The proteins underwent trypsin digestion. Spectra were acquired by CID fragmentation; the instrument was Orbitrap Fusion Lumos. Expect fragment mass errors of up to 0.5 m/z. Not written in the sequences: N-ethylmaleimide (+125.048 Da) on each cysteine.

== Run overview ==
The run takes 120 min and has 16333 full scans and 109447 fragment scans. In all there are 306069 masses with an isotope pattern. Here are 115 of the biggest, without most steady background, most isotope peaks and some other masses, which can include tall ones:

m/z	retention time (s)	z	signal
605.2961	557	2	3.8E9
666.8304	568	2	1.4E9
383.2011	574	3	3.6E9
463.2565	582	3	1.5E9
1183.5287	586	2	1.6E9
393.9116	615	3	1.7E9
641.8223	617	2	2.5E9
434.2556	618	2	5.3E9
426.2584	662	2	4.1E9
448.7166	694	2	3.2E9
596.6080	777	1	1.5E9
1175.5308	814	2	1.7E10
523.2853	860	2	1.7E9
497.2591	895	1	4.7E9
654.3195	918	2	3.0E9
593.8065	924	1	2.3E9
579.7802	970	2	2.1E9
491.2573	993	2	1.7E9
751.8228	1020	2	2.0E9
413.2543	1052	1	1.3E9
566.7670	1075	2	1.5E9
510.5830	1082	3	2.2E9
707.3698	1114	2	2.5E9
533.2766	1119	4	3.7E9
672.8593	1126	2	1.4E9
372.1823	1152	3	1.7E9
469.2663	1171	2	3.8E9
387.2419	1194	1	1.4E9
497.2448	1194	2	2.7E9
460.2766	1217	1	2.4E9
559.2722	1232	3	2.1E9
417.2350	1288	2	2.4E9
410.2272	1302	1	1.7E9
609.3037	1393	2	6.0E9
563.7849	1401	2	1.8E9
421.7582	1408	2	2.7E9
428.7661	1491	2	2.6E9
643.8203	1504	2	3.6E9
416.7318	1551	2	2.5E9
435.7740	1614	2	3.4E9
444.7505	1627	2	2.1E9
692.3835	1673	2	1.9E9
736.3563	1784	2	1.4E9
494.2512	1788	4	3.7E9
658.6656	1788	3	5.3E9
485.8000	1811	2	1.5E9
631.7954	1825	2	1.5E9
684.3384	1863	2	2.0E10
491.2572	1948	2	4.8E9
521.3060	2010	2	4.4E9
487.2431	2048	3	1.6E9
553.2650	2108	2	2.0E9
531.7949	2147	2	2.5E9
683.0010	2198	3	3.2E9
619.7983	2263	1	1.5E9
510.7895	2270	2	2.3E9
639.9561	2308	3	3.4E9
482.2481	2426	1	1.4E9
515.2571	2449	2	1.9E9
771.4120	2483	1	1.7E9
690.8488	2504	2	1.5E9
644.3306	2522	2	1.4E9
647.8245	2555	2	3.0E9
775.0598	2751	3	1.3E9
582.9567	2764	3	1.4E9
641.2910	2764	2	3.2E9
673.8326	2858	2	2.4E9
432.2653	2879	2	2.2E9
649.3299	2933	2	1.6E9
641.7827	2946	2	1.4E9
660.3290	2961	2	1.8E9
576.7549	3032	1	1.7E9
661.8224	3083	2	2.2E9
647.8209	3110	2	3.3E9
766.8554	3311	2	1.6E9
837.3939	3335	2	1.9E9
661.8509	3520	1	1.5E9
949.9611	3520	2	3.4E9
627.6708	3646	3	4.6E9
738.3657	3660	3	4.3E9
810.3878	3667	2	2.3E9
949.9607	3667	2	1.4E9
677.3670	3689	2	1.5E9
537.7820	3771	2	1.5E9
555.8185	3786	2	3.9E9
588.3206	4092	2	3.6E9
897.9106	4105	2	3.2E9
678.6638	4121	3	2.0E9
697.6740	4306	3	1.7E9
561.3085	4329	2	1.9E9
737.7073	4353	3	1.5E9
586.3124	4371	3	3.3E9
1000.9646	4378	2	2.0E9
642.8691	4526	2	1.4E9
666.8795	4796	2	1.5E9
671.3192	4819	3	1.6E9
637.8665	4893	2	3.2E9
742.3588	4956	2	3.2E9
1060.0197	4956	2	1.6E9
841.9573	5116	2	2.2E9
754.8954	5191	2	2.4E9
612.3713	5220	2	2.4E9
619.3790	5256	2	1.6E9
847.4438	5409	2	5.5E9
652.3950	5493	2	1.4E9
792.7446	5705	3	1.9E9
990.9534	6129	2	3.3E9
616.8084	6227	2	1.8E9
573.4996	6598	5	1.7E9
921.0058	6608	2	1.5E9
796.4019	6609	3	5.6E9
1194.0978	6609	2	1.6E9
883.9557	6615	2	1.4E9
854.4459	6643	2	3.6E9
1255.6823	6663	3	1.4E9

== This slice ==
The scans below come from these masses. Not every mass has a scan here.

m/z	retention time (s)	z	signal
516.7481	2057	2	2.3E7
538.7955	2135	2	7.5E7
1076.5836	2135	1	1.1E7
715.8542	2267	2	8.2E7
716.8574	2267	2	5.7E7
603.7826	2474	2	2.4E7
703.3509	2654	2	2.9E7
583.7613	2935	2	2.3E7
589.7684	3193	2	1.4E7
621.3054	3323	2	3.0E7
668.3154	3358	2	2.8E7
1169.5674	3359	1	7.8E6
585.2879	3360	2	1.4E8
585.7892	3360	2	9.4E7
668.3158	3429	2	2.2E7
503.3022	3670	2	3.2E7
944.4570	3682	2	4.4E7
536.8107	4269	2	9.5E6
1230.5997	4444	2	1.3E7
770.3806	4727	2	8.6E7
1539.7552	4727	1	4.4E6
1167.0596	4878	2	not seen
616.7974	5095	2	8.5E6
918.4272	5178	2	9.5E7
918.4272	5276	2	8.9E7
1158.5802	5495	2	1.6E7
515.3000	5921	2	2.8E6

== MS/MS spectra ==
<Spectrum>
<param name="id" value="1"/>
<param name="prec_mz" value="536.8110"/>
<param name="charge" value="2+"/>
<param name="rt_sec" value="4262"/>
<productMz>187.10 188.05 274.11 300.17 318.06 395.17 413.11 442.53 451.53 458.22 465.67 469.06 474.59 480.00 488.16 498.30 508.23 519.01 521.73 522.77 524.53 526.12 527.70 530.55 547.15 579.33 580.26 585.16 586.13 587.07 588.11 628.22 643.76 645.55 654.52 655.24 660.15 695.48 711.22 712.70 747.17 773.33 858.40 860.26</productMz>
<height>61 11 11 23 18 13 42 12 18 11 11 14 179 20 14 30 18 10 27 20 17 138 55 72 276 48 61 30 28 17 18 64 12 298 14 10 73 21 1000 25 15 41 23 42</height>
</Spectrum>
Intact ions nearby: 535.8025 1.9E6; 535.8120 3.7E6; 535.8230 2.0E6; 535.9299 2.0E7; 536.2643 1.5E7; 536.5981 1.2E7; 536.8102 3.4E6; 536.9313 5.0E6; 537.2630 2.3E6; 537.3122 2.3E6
First choice: LGELLPQFR, 90%
Fragment assignments: y4 at 547.15, b5 at 526.12, y5 at 660.15, precursor-H2O++ at 527.70, b4 at 413.11, y6 at 773.33, a5 at 498.30, b3 at 300.17

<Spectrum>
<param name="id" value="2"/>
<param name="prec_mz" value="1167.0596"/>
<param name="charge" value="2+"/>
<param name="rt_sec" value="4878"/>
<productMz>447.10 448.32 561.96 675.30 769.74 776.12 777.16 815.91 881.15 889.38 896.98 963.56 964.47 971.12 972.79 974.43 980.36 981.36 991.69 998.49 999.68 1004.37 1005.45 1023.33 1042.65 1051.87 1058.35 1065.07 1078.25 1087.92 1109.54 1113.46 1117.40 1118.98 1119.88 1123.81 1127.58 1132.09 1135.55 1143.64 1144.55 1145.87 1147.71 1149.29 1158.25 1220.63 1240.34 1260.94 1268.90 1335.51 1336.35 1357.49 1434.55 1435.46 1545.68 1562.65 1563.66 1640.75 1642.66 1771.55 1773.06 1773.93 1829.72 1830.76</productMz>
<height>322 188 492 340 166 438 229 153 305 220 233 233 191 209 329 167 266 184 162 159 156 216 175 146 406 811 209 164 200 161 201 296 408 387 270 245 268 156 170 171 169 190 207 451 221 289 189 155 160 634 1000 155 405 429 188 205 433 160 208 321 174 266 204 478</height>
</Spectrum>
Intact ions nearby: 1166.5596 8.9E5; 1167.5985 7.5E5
First choice: VMGTN(+0.98)GPIQVDTDDLTIDSQGR, 75%; else VMGTNGPIQ(+0.98)VDTDDLTIDSQGR, 10%
Fragment assignments (best match): y20++ at 1051.87, y12 at 1335.51, y5 at 561.96, y7 at 776.12, y13 isotope at 1435.46, y21++ at 1117.40, y13 at 1434.55, y6 at 675.30, y18++ at 972.79, y4 at 447.10, b17 at 1771.55, b11 at 1113.46, y11 at 1220.63, b10-H2O at 980.36, y7 isotope at 777.16, precursor-H2O++ at 1158.25, y8 at 889.38, y9 at 1004.37, y14 at 1562.65, y17 at 1829.72, y14-NH3 at 1545.68, y9 isotope at 1005.45, b16-H2O at 1640.75, b10 at 998.49, y19++ at 1023.33

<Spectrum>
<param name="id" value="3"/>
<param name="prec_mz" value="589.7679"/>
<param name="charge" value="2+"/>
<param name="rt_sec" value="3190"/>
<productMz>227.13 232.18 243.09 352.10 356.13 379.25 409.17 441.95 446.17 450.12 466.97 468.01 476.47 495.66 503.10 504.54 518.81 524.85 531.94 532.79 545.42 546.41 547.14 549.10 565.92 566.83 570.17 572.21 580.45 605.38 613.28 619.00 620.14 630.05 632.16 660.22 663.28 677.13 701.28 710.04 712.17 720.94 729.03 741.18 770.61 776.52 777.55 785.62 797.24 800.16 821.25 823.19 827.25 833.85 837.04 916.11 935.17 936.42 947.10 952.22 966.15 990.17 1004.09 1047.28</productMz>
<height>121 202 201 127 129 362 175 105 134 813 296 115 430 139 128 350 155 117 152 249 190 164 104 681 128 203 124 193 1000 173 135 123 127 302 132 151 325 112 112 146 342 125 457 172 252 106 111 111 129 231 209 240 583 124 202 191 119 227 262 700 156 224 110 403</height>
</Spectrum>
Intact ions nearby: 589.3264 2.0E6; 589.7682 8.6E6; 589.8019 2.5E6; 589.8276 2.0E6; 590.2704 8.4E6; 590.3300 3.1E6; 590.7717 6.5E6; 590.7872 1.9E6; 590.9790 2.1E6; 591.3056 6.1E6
First choice: MGYDYVAFGR, 99%
Fragment assignments: precursor-H2O++ at 580.45, y4 at 450.12, y5 at 549.10, y7 at 827.25, b6 at 729.03, y9 at 1047.28, y6 at 712.17, b5 at 630.05, b4 at 466.97, b7 at 800.16, y8 at 990.17, y8++ at 495.66, b3 at 352.10, b4 isotope at 468.01

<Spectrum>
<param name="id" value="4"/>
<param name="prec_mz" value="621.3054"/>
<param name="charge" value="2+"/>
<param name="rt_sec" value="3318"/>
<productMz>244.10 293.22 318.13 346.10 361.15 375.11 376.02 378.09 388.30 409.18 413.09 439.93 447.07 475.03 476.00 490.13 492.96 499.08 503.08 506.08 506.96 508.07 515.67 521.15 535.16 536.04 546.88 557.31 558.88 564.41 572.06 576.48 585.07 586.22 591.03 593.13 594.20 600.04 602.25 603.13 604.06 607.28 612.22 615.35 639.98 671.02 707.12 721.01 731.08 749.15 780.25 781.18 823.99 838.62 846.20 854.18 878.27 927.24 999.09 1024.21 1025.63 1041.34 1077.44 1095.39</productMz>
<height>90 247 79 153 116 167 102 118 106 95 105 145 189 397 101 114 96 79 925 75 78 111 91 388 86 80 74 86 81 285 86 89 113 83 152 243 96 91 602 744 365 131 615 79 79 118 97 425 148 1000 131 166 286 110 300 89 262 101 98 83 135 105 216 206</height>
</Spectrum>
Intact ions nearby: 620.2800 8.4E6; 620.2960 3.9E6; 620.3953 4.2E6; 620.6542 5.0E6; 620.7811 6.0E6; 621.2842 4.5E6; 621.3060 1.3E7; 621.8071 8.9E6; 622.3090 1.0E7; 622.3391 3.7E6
First choice: EAYEFVDQLK, 99%
Fragment assignments: y6 at 749.15, y4 at 503.08, precursor-H2O++ at 612.22, y5 at 602.25, b4-H2O at 475.03, y8++ at 521.15, y7 at 878.27, b9-H2O at 1077.44, b9 at 1095.39, y6++ at 375.11, b3-H2O at 346.10, y3 at 388.30, y8 at 1041.34, b4-H2O isotope at 476.00, b4 at 492.96, b7 at 854.18, b5 at 639.98

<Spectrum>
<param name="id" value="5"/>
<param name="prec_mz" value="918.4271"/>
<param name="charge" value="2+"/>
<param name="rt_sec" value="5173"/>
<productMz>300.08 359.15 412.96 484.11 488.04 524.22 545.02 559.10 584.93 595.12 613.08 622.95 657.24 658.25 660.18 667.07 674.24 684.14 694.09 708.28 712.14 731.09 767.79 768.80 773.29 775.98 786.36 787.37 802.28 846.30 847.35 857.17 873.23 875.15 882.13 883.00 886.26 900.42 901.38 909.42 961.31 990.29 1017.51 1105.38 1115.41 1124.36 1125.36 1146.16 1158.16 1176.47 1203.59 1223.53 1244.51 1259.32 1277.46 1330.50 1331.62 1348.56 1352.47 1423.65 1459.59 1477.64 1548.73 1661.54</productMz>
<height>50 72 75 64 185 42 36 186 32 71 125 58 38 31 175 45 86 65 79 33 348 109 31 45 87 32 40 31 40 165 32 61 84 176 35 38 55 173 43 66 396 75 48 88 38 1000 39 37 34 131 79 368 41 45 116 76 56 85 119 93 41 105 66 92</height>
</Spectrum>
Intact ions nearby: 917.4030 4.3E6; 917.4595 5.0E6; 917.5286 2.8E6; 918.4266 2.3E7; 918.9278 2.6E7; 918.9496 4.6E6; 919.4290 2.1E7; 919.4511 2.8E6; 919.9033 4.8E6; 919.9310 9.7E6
First choice: ACIAEVYDDATAEAIR, 99%
Fragment assignments: y10 at 1124.36, y9 at 961.31, y11 at 1223.53, b6 at 712.14, y5 at 559.10, y4 at 488.04, b7 at 875.15, y6 at 660.18, y8 at 846.30, b10 at 1176.47, b5 at 613.08, y12 at 1352.47, b11 at 1277.46, y7 at 731.09, b13 at 1477.64, y13 at 1423.65, b15 at 1661.54, b9 at 1105.38, b12 at 1348.56, b6-H2O at 694.09, b12-H2O at 1330.50, b8 at 990.29, b3 at 412.96, y3 at 359.15, b5-H2O at 595.12, precursor-H2O++ at 909.42, a6 at 684.14, b4 at 484.11, b7-H2O at 857.17, b12-H2O isotope at 1331.62, b2 at 300.08, b11-H2O at 1259.32, y14++ at 768.80, b13-H2O at 1459.59, y10 isotope at 1125.36, y15++ at 883.00

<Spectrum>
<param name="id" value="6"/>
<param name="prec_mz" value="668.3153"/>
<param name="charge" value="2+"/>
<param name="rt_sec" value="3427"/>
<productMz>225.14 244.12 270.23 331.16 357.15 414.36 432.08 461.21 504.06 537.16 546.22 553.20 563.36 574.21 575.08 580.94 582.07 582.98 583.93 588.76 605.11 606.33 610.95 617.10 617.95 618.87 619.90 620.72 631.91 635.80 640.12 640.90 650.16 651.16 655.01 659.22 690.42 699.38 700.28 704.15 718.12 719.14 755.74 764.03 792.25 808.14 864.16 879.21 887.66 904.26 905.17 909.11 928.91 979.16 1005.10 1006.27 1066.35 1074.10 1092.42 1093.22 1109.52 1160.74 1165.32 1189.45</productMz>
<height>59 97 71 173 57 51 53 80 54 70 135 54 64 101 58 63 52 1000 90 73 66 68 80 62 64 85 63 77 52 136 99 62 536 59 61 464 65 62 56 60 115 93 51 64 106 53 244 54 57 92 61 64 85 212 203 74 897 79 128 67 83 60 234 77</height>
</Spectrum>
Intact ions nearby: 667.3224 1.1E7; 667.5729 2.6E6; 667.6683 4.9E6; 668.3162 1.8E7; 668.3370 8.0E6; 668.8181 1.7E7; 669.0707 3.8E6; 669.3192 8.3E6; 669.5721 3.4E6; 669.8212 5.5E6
First choice: GIVSDCGFTSPK, 99%
Fragment assignments: y10++ at 582.98, y9 at 1066.35, precursor-H2O++ at 659.22, y7 at 864.16, y10 at 1165.32, y8 at 979.16, b9 at 1005.10, y3 at 331.16, b10 at 1092.42, y10-H2O++ at 574.21, y11++ at 640.12, y2 at 244.12, b8 at 904.26, b11 at 1189.45, b9 isotope at 1006.27, b3 at 270.23, b10 isotope at 1093.22, b8 isotope at 905.17, b4 at 357.15, y4 at 432.08

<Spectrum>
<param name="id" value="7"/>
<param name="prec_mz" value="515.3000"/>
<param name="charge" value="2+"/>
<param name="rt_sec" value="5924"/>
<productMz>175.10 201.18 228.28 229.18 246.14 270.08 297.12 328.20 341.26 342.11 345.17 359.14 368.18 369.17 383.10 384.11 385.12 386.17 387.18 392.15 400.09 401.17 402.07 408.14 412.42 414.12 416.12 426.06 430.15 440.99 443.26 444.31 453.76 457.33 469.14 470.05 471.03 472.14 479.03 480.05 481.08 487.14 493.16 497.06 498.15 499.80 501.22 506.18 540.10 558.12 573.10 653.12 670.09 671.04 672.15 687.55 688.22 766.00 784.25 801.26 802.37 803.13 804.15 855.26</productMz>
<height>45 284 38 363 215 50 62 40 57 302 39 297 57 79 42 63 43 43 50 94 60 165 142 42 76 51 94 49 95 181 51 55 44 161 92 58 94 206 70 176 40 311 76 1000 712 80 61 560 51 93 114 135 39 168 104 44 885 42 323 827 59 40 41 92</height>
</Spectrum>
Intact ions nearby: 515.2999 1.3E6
First choice: DLIDTILAR, 99%
Fragment assignments: y6 at 688.22, y7 at 801.26, precursor-H2O++ at 506.18, b2 at 229.18, b7 at 784.25, b3 at 342.11, y3 at 359.14, y2 at 246.14, y4 at 472.14, b6 at 671.04, y7++ at 401.17, b6-H2O at 653.12, y5 at 573.10, b5 at 558.12, b8 at 855.26, y7 isotope at 802.37, b5-H2O at 540.10, y1 at 175.10

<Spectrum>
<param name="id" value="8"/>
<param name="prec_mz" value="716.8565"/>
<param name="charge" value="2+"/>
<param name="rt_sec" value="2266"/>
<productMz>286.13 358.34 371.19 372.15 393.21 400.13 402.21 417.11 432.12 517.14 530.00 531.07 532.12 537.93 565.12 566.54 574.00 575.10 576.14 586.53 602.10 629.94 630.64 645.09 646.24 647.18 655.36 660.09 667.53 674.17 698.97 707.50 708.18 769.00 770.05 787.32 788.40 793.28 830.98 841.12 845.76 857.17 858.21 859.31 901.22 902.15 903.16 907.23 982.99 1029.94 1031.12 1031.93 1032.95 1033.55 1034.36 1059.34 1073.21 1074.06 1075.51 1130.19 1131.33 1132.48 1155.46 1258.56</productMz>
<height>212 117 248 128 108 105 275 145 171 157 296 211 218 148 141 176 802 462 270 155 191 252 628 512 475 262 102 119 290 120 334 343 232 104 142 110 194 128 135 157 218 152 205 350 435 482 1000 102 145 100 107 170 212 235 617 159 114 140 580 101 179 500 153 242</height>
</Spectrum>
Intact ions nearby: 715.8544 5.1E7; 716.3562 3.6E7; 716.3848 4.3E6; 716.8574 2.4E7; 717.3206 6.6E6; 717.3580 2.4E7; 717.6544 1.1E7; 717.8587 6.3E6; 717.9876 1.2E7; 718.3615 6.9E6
First choice: IGDIMGQAAGDQVR as its M+2 isotope, 60%; else IGDIMGQ(+0.98)AAGDQVR as its M+1 isotope, 40%
Deamidation and a 13C precursor both add about 1 Da.
Fragment assignments (best match): y5 at 574.00, y12++ at 630.64, y6 at 645.09, y9 at 901.22, precursor-NH3++ at 707.50, b5 at 530.00, y3 at 402.21, b3 at 286.13, y4 at 517.14, b9 at 857.17

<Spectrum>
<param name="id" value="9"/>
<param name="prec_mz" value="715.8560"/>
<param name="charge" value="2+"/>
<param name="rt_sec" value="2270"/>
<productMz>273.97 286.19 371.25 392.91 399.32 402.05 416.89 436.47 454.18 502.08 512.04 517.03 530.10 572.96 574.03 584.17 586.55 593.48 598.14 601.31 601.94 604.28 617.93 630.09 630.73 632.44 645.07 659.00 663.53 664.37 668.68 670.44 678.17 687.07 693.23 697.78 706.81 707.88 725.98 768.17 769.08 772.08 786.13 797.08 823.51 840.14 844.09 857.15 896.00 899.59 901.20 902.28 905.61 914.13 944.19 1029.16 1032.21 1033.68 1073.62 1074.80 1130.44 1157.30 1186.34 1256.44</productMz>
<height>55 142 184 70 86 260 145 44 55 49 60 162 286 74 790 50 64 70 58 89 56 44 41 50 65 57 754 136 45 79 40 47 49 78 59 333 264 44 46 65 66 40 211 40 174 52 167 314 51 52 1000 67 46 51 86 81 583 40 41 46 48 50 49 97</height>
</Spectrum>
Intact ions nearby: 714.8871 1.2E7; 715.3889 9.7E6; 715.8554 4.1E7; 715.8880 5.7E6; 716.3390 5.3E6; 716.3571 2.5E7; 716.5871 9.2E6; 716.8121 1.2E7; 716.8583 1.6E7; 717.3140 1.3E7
First choice: IGDIMGQAAGDQVR, 99%
Fragment assignments: y9 at 901.20, y5 at 574.03, y6 at 645.07, y10 at 1032.21, b9 at 857.15, b5 at 530.10, precursor-H2O++ at 706.81, y3 at 402.05, b8 at 786.13, y8 at 844.09, y4 at 517.03, y13++ at 659.00, b13 at 1256.44, b11 at 1029.16, a7 at 687.07, y9 isotope at 902.28, b8-NH3 at 769.08, b8-H2O at 768.17, y12++ at 630.73, b5-H2O at 512.04, y2 at 273.97, b9-NH3 at 840.14, b10 at 914.13, b12 at 1157.30, a5 at 502.08

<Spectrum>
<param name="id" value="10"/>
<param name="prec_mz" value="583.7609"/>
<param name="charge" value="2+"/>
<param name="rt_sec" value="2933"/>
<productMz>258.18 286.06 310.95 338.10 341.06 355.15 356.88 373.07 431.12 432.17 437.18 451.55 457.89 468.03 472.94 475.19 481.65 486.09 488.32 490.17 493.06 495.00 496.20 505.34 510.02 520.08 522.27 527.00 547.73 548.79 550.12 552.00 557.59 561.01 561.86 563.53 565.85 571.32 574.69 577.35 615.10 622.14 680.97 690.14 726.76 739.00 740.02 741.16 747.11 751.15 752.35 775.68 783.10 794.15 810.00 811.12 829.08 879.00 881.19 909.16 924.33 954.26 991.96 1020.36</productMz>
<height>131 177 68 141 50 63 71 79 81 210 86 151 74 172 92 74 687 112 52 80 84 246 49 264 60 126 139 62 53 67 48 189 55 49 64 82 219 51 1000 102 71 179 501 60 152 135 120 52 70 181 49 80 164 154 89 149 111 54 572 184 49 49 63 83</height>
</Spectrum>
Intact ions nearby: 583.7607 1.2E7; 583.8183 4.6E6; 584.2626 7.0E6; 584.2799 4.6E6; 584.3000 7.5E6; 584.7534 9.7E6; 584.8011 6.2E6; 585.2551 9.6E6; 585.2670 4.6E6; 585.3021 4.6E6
First choice: GCSIEDVYR, 99%
Fragment assignments: precursor-H2O++ at 574.69, y7 at 881.19, y5 at 680.97, y4 at 552.00, b2 at 286.06, b4-H2O at 468.03, y6 at 794.15, b7-H2O at 811.12, y2 at 338.10, b4 at 486.09, b7 at 829.08, y3 at 437.18, b3 at 373.07, b5 at 615.10, y5++ at 341.06

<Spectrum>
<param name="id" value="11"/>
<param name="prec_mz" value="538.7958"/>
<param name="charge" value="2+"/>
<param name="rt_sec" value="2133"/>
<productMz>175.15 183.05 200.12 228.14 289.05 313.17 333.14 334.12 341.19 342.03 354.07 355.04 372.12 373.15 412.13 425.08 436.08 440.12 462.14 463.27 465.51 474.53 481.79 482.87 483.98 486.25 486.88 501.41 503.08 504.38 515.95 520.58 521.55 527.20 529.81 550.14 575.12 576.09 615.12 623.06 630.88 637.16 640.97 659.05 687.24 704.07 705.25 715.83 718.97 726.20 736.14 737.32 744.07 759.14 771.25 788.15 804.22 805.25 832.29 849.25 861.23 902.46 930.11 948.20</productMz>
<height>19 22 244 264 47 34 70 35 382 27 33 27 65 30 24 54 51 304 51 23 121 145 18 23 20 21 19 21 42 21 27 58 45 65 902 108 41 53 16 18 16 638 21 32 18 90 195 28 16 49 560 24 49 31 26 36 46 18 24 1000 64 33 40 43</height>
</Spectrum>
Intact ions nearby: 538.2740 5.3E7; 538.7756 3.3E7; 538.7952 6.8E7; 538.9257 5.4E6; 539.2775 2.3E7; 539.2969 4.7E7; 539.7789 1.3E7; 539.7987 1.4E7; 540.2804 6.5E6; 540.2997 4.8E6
First choice: NILVSNFNR, 99%
Fragment assignments: y7 at 849.25, precursor-H2O++ at 529.81, y5 at 637.16, y6 at 736.14, b3 at 341.19, b4 at 440.12, b2 at 228.14, a2 at 200.12, y4 at 550.14, b5 at 527.20, y7++ at 425.08, y3 at 436.08, y2 at 289.05, a3 at 313.17, b8 at 902.46, b7-NH3 at 771.25, y6 isotope at 737.32, a4 at 412.13, y7-NH3 at 832.29

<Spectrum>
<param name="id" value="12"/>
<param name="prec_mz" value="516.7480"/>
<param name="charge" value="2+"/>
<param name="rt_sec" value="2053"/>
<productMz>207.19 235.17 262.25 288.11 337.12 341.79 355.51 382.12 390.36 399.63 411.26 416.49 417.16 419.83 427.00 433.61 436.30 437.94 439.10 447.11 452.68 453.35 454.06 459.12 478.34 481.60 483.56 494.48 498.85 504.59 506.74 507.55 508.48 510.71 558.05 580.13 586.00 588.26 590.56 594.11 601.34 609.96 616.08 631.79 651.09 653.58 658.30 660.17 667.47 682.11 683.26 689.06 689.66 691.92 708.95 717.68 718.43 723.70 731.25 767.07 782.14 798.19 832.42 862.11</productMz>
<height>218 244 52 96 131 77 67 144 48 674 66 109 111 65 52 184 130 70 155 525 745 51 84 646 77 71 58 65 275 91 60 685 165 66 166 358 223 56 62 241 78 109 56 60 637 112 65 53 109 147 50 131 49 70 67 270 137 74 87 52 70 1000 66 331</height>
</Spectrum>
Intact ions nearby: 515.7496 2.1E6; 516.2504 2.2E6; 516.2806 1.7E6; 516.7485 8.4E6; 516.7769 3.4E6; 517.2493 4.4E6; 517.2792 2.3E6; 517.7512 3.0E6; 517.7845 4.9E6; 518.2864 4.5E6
First choice: YAFGFGQSR, 99%
Fragment assignments: y7 at 798.19, precursor-H2O++ at 507.55, y7++ at 399.63, y6 at 651.09, y4 at 447.11, b2 at 235.17, y5 at 594.11, b5 at 586.00, b4 at 439.10, b3 at 382.12

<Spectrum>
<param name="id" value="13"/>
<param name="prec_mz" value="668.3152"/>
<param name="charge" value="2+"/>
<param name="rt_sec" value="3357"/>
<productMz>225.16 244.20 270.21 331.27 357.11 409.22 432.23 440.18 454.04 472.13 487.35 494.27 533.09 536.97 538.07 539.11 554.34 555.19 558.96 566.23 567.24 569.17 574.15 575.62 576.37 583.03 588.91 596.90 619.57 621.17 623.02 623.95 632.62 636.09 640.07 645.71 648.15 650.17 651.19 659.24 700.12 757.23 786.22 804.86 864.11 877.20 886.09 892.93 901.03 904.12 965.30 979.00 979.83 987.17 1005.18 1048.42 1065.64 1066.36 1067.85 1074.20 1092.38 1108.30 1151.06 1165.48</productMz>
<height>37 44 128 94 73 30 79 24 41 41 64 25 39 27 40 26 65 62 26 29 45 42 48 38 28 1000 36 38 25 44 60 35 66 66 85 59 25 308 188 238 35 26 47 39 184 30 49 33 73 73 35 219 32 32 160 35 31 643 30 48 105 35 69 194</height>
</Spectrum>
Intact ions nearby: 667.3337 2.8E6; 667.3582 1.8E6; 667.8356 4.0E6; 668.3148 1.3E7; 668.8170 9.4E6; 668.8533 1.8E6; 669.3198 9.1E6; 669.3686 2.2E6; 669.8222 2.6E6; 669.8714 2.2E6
Same precursor as scan 6. Shared peaks include scan 6's y2, y3, y4, y7, y9, y10, y10++ and y11++.
First choice: GIVSDCGFTSPK, 99%
Fragment assignments: y10++ at 583.03, y9 at 1066.36, precursor-H2O++ at 659.24, y10 at 1165.48, y7 at 864.11, b9 at 1005.18, b3 at 270.21, b10 at 1092.38, y3 at 331.27, y11++ at 640.07, y4 at 432.23, b4 at 357.11, y2 at 244.20, b5-H2O at 454.04, b5 at 472.13, b6 at 700.12, y9-H2O at 1048.42, b7 at 757.23

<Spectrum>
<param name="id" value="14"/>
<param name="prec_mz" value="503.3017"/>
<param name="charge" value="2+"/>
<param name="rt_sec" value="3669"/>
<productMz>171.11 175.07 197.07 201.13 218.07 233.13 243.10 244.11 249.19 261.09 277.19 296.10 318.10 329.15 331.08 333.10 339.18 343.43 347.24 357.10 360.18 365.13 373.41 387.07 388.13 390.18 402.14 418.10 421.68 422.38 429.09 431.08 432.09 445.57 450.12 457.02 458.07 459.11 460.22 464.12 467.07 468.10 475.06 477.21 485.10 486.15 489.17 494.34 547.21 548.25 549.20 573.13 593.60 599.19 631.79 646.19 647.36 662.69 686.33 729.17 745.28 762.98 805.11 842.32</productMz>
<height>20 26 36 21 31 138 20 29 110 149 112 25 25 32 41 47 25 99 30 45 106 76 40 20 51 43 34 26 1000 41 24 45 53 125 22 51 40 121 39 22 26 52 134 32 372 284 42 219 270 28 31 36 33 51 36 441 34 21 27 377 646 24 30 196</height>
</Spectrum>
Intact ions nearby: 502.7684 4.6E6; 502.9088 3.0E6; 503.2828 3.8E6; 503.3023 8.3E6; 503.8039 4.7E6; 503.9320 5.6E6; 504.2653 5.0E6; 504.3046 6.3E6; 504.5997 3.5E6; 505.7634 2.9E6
First choice: YPVVSISLK, 85%
Fragment assignments: y8++ at 421.68, y7 at 745.28, y6 at 646.19, y5 at 547.21, precursor-H2O++ at 494.34, y8 at 842.32, b2 at 261.09, a2 at 233.13, b4 at 459.11, b3 at 360.18, y6 isotope at 647.36, y3-H2O at 329.15, y3 at 347.24, y5 isotope at 548.25

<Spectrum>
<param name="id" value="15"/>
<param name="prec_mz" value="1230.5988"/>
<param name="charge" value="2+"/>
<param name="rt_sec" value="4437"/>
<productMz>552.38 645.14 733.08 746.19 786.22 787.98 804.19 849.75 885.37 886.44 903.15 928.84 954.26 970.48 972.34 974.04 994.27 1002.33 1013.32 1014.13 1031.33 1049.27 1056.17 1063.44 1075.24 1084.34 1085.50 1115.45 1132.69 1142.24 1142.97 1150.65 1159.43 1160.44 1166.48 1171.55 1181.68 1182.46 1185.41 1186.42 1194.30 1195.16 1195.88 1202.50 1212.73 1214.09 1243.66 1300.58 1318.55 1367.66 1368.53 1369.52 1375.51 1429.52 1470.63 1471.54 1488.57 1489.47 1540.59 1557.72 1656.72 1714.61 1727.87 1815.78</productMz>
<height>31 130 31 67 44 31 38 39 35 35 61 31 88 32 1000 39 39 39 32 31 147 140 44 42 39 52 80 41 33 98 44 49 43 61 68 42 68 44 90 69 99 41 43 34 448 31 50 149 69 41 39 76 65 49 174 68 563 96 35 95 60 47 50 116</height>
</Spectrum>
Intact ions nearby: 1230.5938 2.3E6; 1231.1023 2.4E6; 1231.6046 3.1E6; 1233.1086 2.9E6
First choice: SYVYGYAVQEGTGLPETPATAASK, 99%
Fragment assignments: y10 at 972.34, b14 at 1488.57, b14-H2O at 1470.63, y14 at 1300.58, b9 at 1031.33, y7 at 645.14, b17 at 1815.78, b10-H2O or y12 at 1142.24, b14 isotope at 1489.47, y16 at 1557.72, y10-H2O at 954.26, y11 at 1085.50, b12 at 1318.55, y8 at 746.19, b13 at 1375.51, b10 at 1160.44, b8 at 903.15, y17 at 1656.72, y13 at 1243.66, y18 at 1727.87, y15 at 1429.52, b16 at 1714.61, b7-H2O at 786.22, b7 at 804.19, b8-H2O at 885.37, y16-NH3 at 1540.59, b9-H2O at 1013.32, b6 at 733.08

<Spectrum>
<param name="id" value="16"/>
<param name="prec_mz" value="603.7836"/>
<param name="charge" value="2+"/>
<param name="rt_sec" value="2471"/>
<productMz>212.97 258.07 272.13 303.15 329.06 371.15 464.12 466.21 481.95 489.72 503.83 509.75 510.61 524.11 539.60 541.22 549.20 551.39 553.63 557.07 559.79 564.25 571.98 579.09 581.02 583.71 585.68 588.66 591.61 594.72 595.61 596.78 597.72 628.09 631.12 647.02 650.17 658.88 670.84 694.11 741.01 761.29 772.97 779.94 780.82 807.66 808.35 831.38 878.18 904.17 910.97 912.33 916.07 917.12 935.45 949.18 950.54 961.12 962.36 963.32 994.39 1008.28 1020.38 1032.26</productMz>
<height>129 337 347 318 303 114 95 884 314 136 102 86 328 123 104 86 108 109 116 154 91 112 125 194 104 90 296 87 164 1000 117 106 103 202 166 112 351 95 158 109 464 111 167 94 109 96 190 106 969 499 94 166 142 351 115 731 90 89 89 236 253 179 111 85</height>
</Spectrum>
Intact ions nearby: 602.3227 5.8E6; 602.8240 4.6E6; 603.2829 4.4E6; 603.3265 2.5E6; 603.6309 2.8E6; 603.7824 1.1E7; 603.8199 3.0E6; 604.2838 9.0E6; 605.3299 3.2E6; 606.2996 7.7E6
First choice: DAAACAIYGAR, 99%
Fragment assignments: precursor-H2O++ at 594.72, y7 at 878.18, y4 at 466.21, y8 at 949.18, b8 at 904.17, b7 at 741.01, y6 at 650.17, b3 at 258.07, y9++ at 510.61, y3 at 303.15, b4 at 329.06, b6 at 628.09, y5 at 579.09, b5 at 557.07, y9 at 1020.38, b9 at 961.12, b10 at 1032.26

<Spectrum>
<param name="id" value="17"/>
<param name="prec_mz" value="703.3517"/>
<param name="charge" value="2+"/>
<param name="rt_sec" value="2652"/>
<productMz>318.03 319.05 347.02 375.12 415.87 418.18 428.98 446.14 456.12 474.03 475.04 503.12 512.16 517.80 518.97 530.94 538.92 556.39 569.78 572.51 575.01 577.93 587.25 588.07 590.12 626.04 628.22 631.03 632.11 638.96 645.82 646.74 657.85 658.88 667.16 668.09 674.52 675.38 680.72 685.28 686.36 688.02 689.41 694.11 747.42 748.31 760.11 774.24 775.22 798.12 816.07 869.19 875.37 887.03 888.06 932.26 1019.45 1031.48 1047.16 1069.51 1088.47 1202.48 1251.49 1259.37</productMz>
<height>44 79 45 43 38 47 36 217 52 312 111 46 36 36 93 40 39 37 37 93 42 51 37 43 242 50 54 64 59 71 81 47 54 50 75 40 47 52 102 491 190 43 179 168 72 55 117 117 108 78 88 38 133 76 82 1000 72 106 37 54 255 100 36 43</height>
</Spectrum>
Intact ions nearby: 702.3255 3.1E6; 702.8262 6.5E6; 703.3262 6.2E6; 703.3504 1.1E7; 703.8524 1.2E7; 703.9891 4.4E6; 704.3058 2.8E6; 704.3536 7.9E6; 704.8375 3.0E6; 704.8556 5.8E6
First choice: GPYGVGDAVATVDGK, 99%
Fragment assignments: y10 at 932.26, b5 at 474.03, y12 at 1088.47, y6 at 590.12, a5 at 446.14, y7 at 689.41, precursor-H2O++ at 694.11, y9 at 875.37, y8 at 760.11, b5 isotope at 475.04, y11 at 1031.48, b13 at 1202.48, y5 at 518.97, b9 at 816.07, y3 at 319.05, b9-H2O at 798.12, b7-H2O at 628.22, b5-H2O at 456.12, y4 at 418.18, a6 at 503.12, a4 at 347.02, b3 at 318.03, b14 at 1259.37, b4 at 375.12, b6 at 530.94, b10-H2O at 869.19, y13 at 1251.49

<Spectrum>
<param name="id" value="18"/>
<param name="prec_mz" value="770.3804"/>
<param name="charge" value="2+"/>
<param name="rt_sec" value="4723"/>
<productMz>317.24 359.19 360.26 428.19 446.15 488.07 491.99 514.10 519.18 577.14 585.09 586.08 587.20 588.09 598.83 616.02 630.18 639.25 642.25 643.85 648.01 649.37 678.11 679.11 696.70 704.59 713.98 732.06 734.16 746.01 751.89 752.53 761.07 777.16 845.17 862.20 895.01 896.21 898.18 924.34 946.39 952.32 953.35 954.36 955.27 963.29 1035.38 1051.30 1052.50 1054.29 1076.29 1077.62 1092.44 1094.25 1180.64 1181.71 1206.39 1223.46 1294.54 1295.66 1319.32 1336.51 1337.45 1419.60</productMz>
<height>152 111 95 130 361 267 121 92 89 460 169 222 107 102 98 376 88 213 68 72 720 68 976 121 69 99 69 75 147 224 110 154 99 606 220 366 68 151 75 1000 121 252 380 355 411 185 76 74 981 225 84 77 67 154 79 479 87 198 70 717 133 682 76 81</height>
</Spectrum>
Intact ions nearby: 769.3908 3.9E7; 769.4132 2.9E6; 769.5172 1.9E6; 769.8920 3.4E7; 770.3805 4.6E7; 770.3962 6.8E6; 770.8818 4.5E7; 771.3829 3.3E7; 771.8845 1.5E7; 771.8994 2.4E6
First choice: MLNEQFVTMEIGK, 99%
Fragment assignments: y8 at 924.34, y9 at 1052.50, y6 at 678.11, y11++ at 648.01, y11 at 1295.66, b11 at 1336.51, y7 at 777.16, y10 at 1181.71, y5 at 577.14, b5 at 616.02, b7 at 862.20, y4 at 446.15, b4 at 488.07, b7-NH3 at 845.17, b10 at 1223.46, b8 at 963.29, b9 at 1094.25, y3 at 317.24, b11-NH3 at 1319.32, y4-H2O at 428.19, y6 isotope at 679.11, b8-NH3 at 946.39, b3 at 359.19, precursor-H2O++ at 761.07, b10-NH3 at 1206.39, b9-H2O at 1076.29, b11 isotope at 1337.45, y9-NH3 at 1035.38

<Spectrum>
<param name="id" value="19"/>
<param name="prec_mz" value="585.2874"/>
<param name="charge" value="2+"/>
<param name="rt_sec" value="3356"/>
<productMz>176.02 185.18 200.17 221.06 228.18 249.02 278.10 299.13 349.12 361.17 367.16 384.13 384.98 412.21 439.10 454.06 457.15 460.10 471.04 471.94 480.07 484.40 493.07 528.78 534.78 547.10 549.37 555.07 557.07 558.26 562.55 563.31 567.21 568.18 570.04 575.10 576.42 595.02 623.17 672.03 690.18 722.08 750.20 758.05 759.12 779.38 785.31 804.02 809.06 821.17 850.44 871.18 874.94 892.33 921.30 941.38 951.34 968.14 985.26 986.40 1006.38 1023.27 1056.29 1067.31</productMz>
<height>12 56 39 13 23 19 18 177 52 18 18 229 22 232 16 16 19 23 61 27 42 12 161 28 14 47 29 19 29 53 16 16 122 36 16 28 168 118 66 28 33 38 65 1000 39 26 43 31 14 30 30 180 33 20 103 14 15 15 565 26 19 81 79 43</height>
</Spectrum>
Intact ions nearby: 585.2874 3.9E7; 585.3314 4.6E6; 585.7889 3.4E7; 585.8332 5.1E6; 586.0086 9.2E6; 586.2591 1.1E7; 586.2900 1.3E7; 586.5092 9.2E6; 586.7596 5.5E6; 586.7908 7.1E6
First choice: IANIYDMAMK, 99%
Fragment assignments: y6 at 758.05, y8 at 985.26, b4 at 412.21, a4 at 384.13, y7 at 871.18, b3 at 299.13, precursor-H2O++ at 576.42, y8++ at 493.07, y5 at 595.02, b9 at 1023.27, y9 at 1056.29, b5-NH3 at 558.26, y3 at 349.12, y4 at 480.07, y6 isotope at 759.12, b6 at 690.18, b7 at 821.17, b5-H2O at 557.07, b5 at 575.10, b6-H2O at 672.03, y9++ at 528.78, y8 isotope at 986.40

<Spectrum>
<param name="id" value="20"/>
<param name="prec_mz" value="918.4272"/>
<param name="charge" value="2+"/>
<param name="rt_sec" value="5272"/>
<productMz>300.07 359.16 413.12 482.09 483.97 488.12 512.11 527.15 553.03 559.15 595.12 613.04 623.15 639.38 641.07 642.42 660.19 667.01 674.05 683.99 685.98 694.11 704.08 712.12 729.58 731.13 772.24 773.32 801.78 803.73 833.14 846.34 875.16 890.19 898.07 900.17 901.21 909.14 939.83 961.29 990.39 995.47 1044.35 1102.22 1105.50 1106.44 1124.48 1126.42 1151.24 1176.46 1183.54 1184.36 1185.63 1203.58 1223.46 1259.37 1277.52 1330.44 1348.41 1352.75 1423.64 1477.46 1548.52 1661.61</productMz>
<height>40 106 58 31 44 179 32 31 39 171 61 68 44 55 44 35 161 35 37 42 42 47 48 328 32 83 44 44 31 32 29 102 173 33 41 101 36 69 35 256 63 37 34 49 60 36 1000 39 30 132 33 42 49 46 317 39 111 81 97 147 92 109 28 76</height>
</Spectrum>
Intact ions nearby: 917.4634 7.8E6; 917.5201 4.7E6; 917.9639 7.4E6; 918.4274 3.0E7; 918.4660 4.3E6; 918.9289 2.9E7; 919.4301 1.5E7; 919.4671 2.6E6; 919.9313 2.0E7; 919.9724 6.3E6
Same precursor as scan 5, but 2 min later. The peaks in common include that scan's y6, y7, y8, y9, y10, y11, y12 and y13.
First choice: ACIAEVYDDATAEAIR, 99%
Fragment assignments: y10 at 1124.48, b6 at 712.12, y11 at 1223.46, y9 at 961.29, y4 at 488.12, b7 at 875.16, y5 at 559.15, y6 at 660.19, y12 at 1352.75, b10 at 1176.46, b11 at 1277.52, b13 at 1477.46, y3 at 359.16, y8 at 846.34, b12 at 1348.41, y13 at 1423.64, y7 at 731.13, b12-H2O at 1330.44, b15 at 1661.61, b5 at 613.04, b8 at 990.39, b5-H2O at 595.12, b9 at 1105.50, b3 at 413.12, b6-H2O at 694.11, b4 at 483.97, b2 at 300.07, b11-H2O at 1259.37, b14 at 1548.52

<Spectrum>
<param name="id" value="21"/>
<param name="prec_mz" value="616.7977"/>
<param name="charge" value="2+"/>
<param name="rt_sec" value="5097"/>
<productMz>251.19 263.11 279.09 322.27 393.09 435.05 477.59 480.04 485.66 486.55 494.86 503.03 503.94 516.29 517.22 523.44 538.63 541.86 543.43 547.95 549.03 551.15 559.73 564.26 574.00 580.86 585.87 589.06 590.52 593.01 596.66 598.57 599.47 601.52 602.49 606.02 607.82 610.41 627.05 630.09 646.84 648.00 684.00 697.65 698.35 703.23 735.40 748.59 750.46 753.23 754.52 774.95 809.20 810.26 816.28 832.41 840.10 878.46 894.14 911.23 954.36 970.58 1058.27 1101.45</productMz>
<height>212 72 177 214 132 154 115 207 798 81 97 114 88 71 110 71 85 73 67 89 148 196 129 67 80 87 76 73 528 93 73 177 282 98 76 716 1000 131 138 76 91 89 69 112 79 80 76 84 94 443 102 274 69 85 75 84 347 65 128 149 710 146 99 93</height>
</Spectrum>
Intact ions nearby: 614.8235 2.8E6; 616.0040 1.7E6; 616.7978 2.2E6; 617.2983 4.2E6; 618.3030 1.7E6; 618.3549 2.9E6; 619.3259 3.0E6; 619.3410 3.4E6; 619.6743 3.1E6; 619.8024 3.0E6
First choice: MFNSFGNIFR, 99%
Fragment assignments: precursor-H2O++ at 607.82, y5 at 606.02, y8 at 954.36, y6 at 753.23, y7 at 840.10, y2 at 322.27, b4 at 480.04, y9++ at 551.15, b2 at 279.09, y3 at 435.05, b8 at 911.23, y4 at 549.03, b5 at 627.05, b3 at 393.09, b8-NH3 at 894.14, y8++ at 477.59, b9 at 1058.27, y9 at 1101.45, y5-NH3 at 589.06, b6 at 684.00

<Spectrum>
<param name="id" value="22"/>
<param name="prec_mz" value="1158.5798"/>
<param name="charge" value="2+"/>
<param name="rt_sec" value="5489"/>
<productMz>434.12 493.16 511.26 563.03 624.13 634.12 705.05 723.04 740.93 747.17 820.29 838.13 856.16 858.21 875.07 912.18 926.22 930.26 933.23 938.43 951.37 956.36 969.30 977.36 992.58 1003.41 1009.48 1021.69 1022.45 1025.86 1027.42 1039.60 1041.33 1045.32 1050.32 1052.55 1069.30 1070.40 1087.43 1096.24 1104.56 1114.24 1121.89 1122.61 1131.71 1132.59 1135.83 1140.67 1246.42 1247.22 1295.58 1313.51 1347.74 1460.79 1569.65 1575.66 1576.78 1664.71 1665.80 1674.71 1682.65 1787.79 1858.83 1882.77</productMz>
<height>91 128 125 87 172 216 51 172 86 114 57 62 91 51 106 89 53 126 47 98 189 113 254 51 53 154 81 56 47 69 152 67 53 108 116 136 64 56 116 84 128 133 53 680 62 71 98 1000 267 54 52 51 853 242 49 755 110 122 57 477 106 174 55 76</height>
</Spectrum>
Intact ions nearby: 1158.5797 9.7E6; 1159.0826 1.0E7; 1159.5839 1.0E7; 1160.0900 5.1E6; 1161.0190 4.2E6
First choice: ESGPSAIVDITNEQQIAETVSK, 99%
Fragment assignments: y12 at 1347.74, y14 at 1575.66, y15 at 1674.71, y11 at 1246.42, b10 at 969.30, y13 at 1460.79, y6 at 634.12, b10-H2O at 951.37, y16 at 1787.79, b7-H2O at 624.13, b8-H2O at 723.04, y9 at 1003.41, b11-H2O at 1052.55, y17++ at 930.26, b6-H2O at 511.26, b16-H2O at 1664.71, y20++ at 1050.32, y7 at 747.17, y14 isotope at 1576.78, b16 at 1682.65, y8 at 875.07, y4 at 434.12, b9 at 856.16, y5 at 563.03, b18 at 1882.77, y10 at 1132.59, y17 at 1858.83, b13-H2O at 1295.58, y8-NH3 at 858.21, b13 at 1313.51, b15 at 1569.65

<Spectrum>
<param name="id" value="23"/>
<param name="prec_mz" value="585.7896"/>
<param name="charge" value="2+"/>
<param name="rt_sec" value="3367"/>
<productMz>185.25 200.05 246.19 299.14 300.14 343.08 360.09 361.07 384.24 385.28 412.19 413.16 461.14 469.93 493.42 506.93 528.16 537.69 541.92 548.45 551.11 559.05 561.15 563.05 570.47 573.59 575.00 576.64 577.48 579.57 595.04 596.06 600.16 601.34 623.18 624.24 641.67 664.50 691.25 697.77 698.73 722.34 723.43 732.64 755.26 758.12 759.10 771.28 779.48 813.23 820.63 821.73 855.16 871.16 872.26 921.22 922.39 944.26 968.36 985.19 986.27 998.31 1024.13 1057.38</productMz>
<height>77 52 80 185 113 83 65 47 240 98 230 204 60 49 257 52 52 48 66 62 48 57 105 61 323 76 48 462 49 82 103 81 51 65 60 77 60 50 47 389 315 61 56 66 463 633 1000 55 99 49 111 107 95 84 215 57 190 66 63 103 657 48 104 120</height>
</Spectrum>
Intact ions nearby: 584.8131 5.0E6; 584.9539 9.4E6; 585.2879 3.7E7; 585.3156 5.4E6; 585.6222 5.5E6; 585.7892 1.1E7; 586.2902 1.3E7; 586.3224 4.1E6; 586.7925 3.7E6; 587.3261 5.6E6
First choice: IANIYDMAMK as its M+1 isotope, 95%
Fragment assignments: y6 at 758.12, precursor-H2O++ at 576.64, y8++ at 493.42, a4 at 384.24, b4 at 412.19, b3 at 299.14, y8 at 985.19, y5 at 595.04, y7 at 871.16, y8-NH3 at 968.36

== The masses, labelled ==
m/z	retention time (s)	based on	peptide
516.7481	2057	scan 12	YAFGFGQSR
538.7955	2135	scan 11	NILVSNFNR
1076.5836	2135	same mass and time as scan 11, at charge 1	NILVSNFNR
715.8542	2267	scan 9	IGDIMGQAAGDQVR
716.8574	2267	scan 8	IGDIMGQAAGDQVR as its M+2 isotope (uncertain)
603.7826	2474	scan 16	DAAACAIYGAR
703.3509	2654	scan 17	GPYGVGDAVATVDGK
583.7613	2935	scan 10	GCSIEDVYR
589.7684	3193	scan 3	MGYDYVAFGR
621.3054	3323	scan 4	EAYEFVDQLK
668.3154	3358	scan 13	GIVSDCGFTSPK
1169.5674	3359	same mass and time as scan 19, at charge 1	IANIYDMAMK
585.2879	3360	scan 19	IANIYDMAMK
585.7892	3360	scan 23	IANIYDMAMK as its M+1 isotope
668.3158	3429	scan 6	GIVSDCGFTSPK
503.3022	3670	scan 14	YPVVSISLK
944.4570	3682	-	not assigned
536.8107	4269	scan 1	LGELLPQFR
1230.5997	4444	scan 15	SYVYGYAVQEGTGLPETPATAASK
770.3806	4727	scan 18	MLNEQFVTMEIGK
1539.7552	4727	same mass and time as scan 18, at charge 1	MLNEQFVTMEIGK
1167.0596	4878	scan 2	VMGTN(+0.98)GPIQVDTDDLTIDSQGR (uncertain)
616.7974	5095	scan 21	MFNSFGNIFR
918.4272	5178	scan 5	ACIAEVYDDATAEAIR
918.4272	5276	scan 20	ACIAEVYDDATAEAIR
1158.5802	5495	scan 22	ESGPSAIVDITNEQQIAETVSK
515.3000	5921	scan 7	DLIDTILAR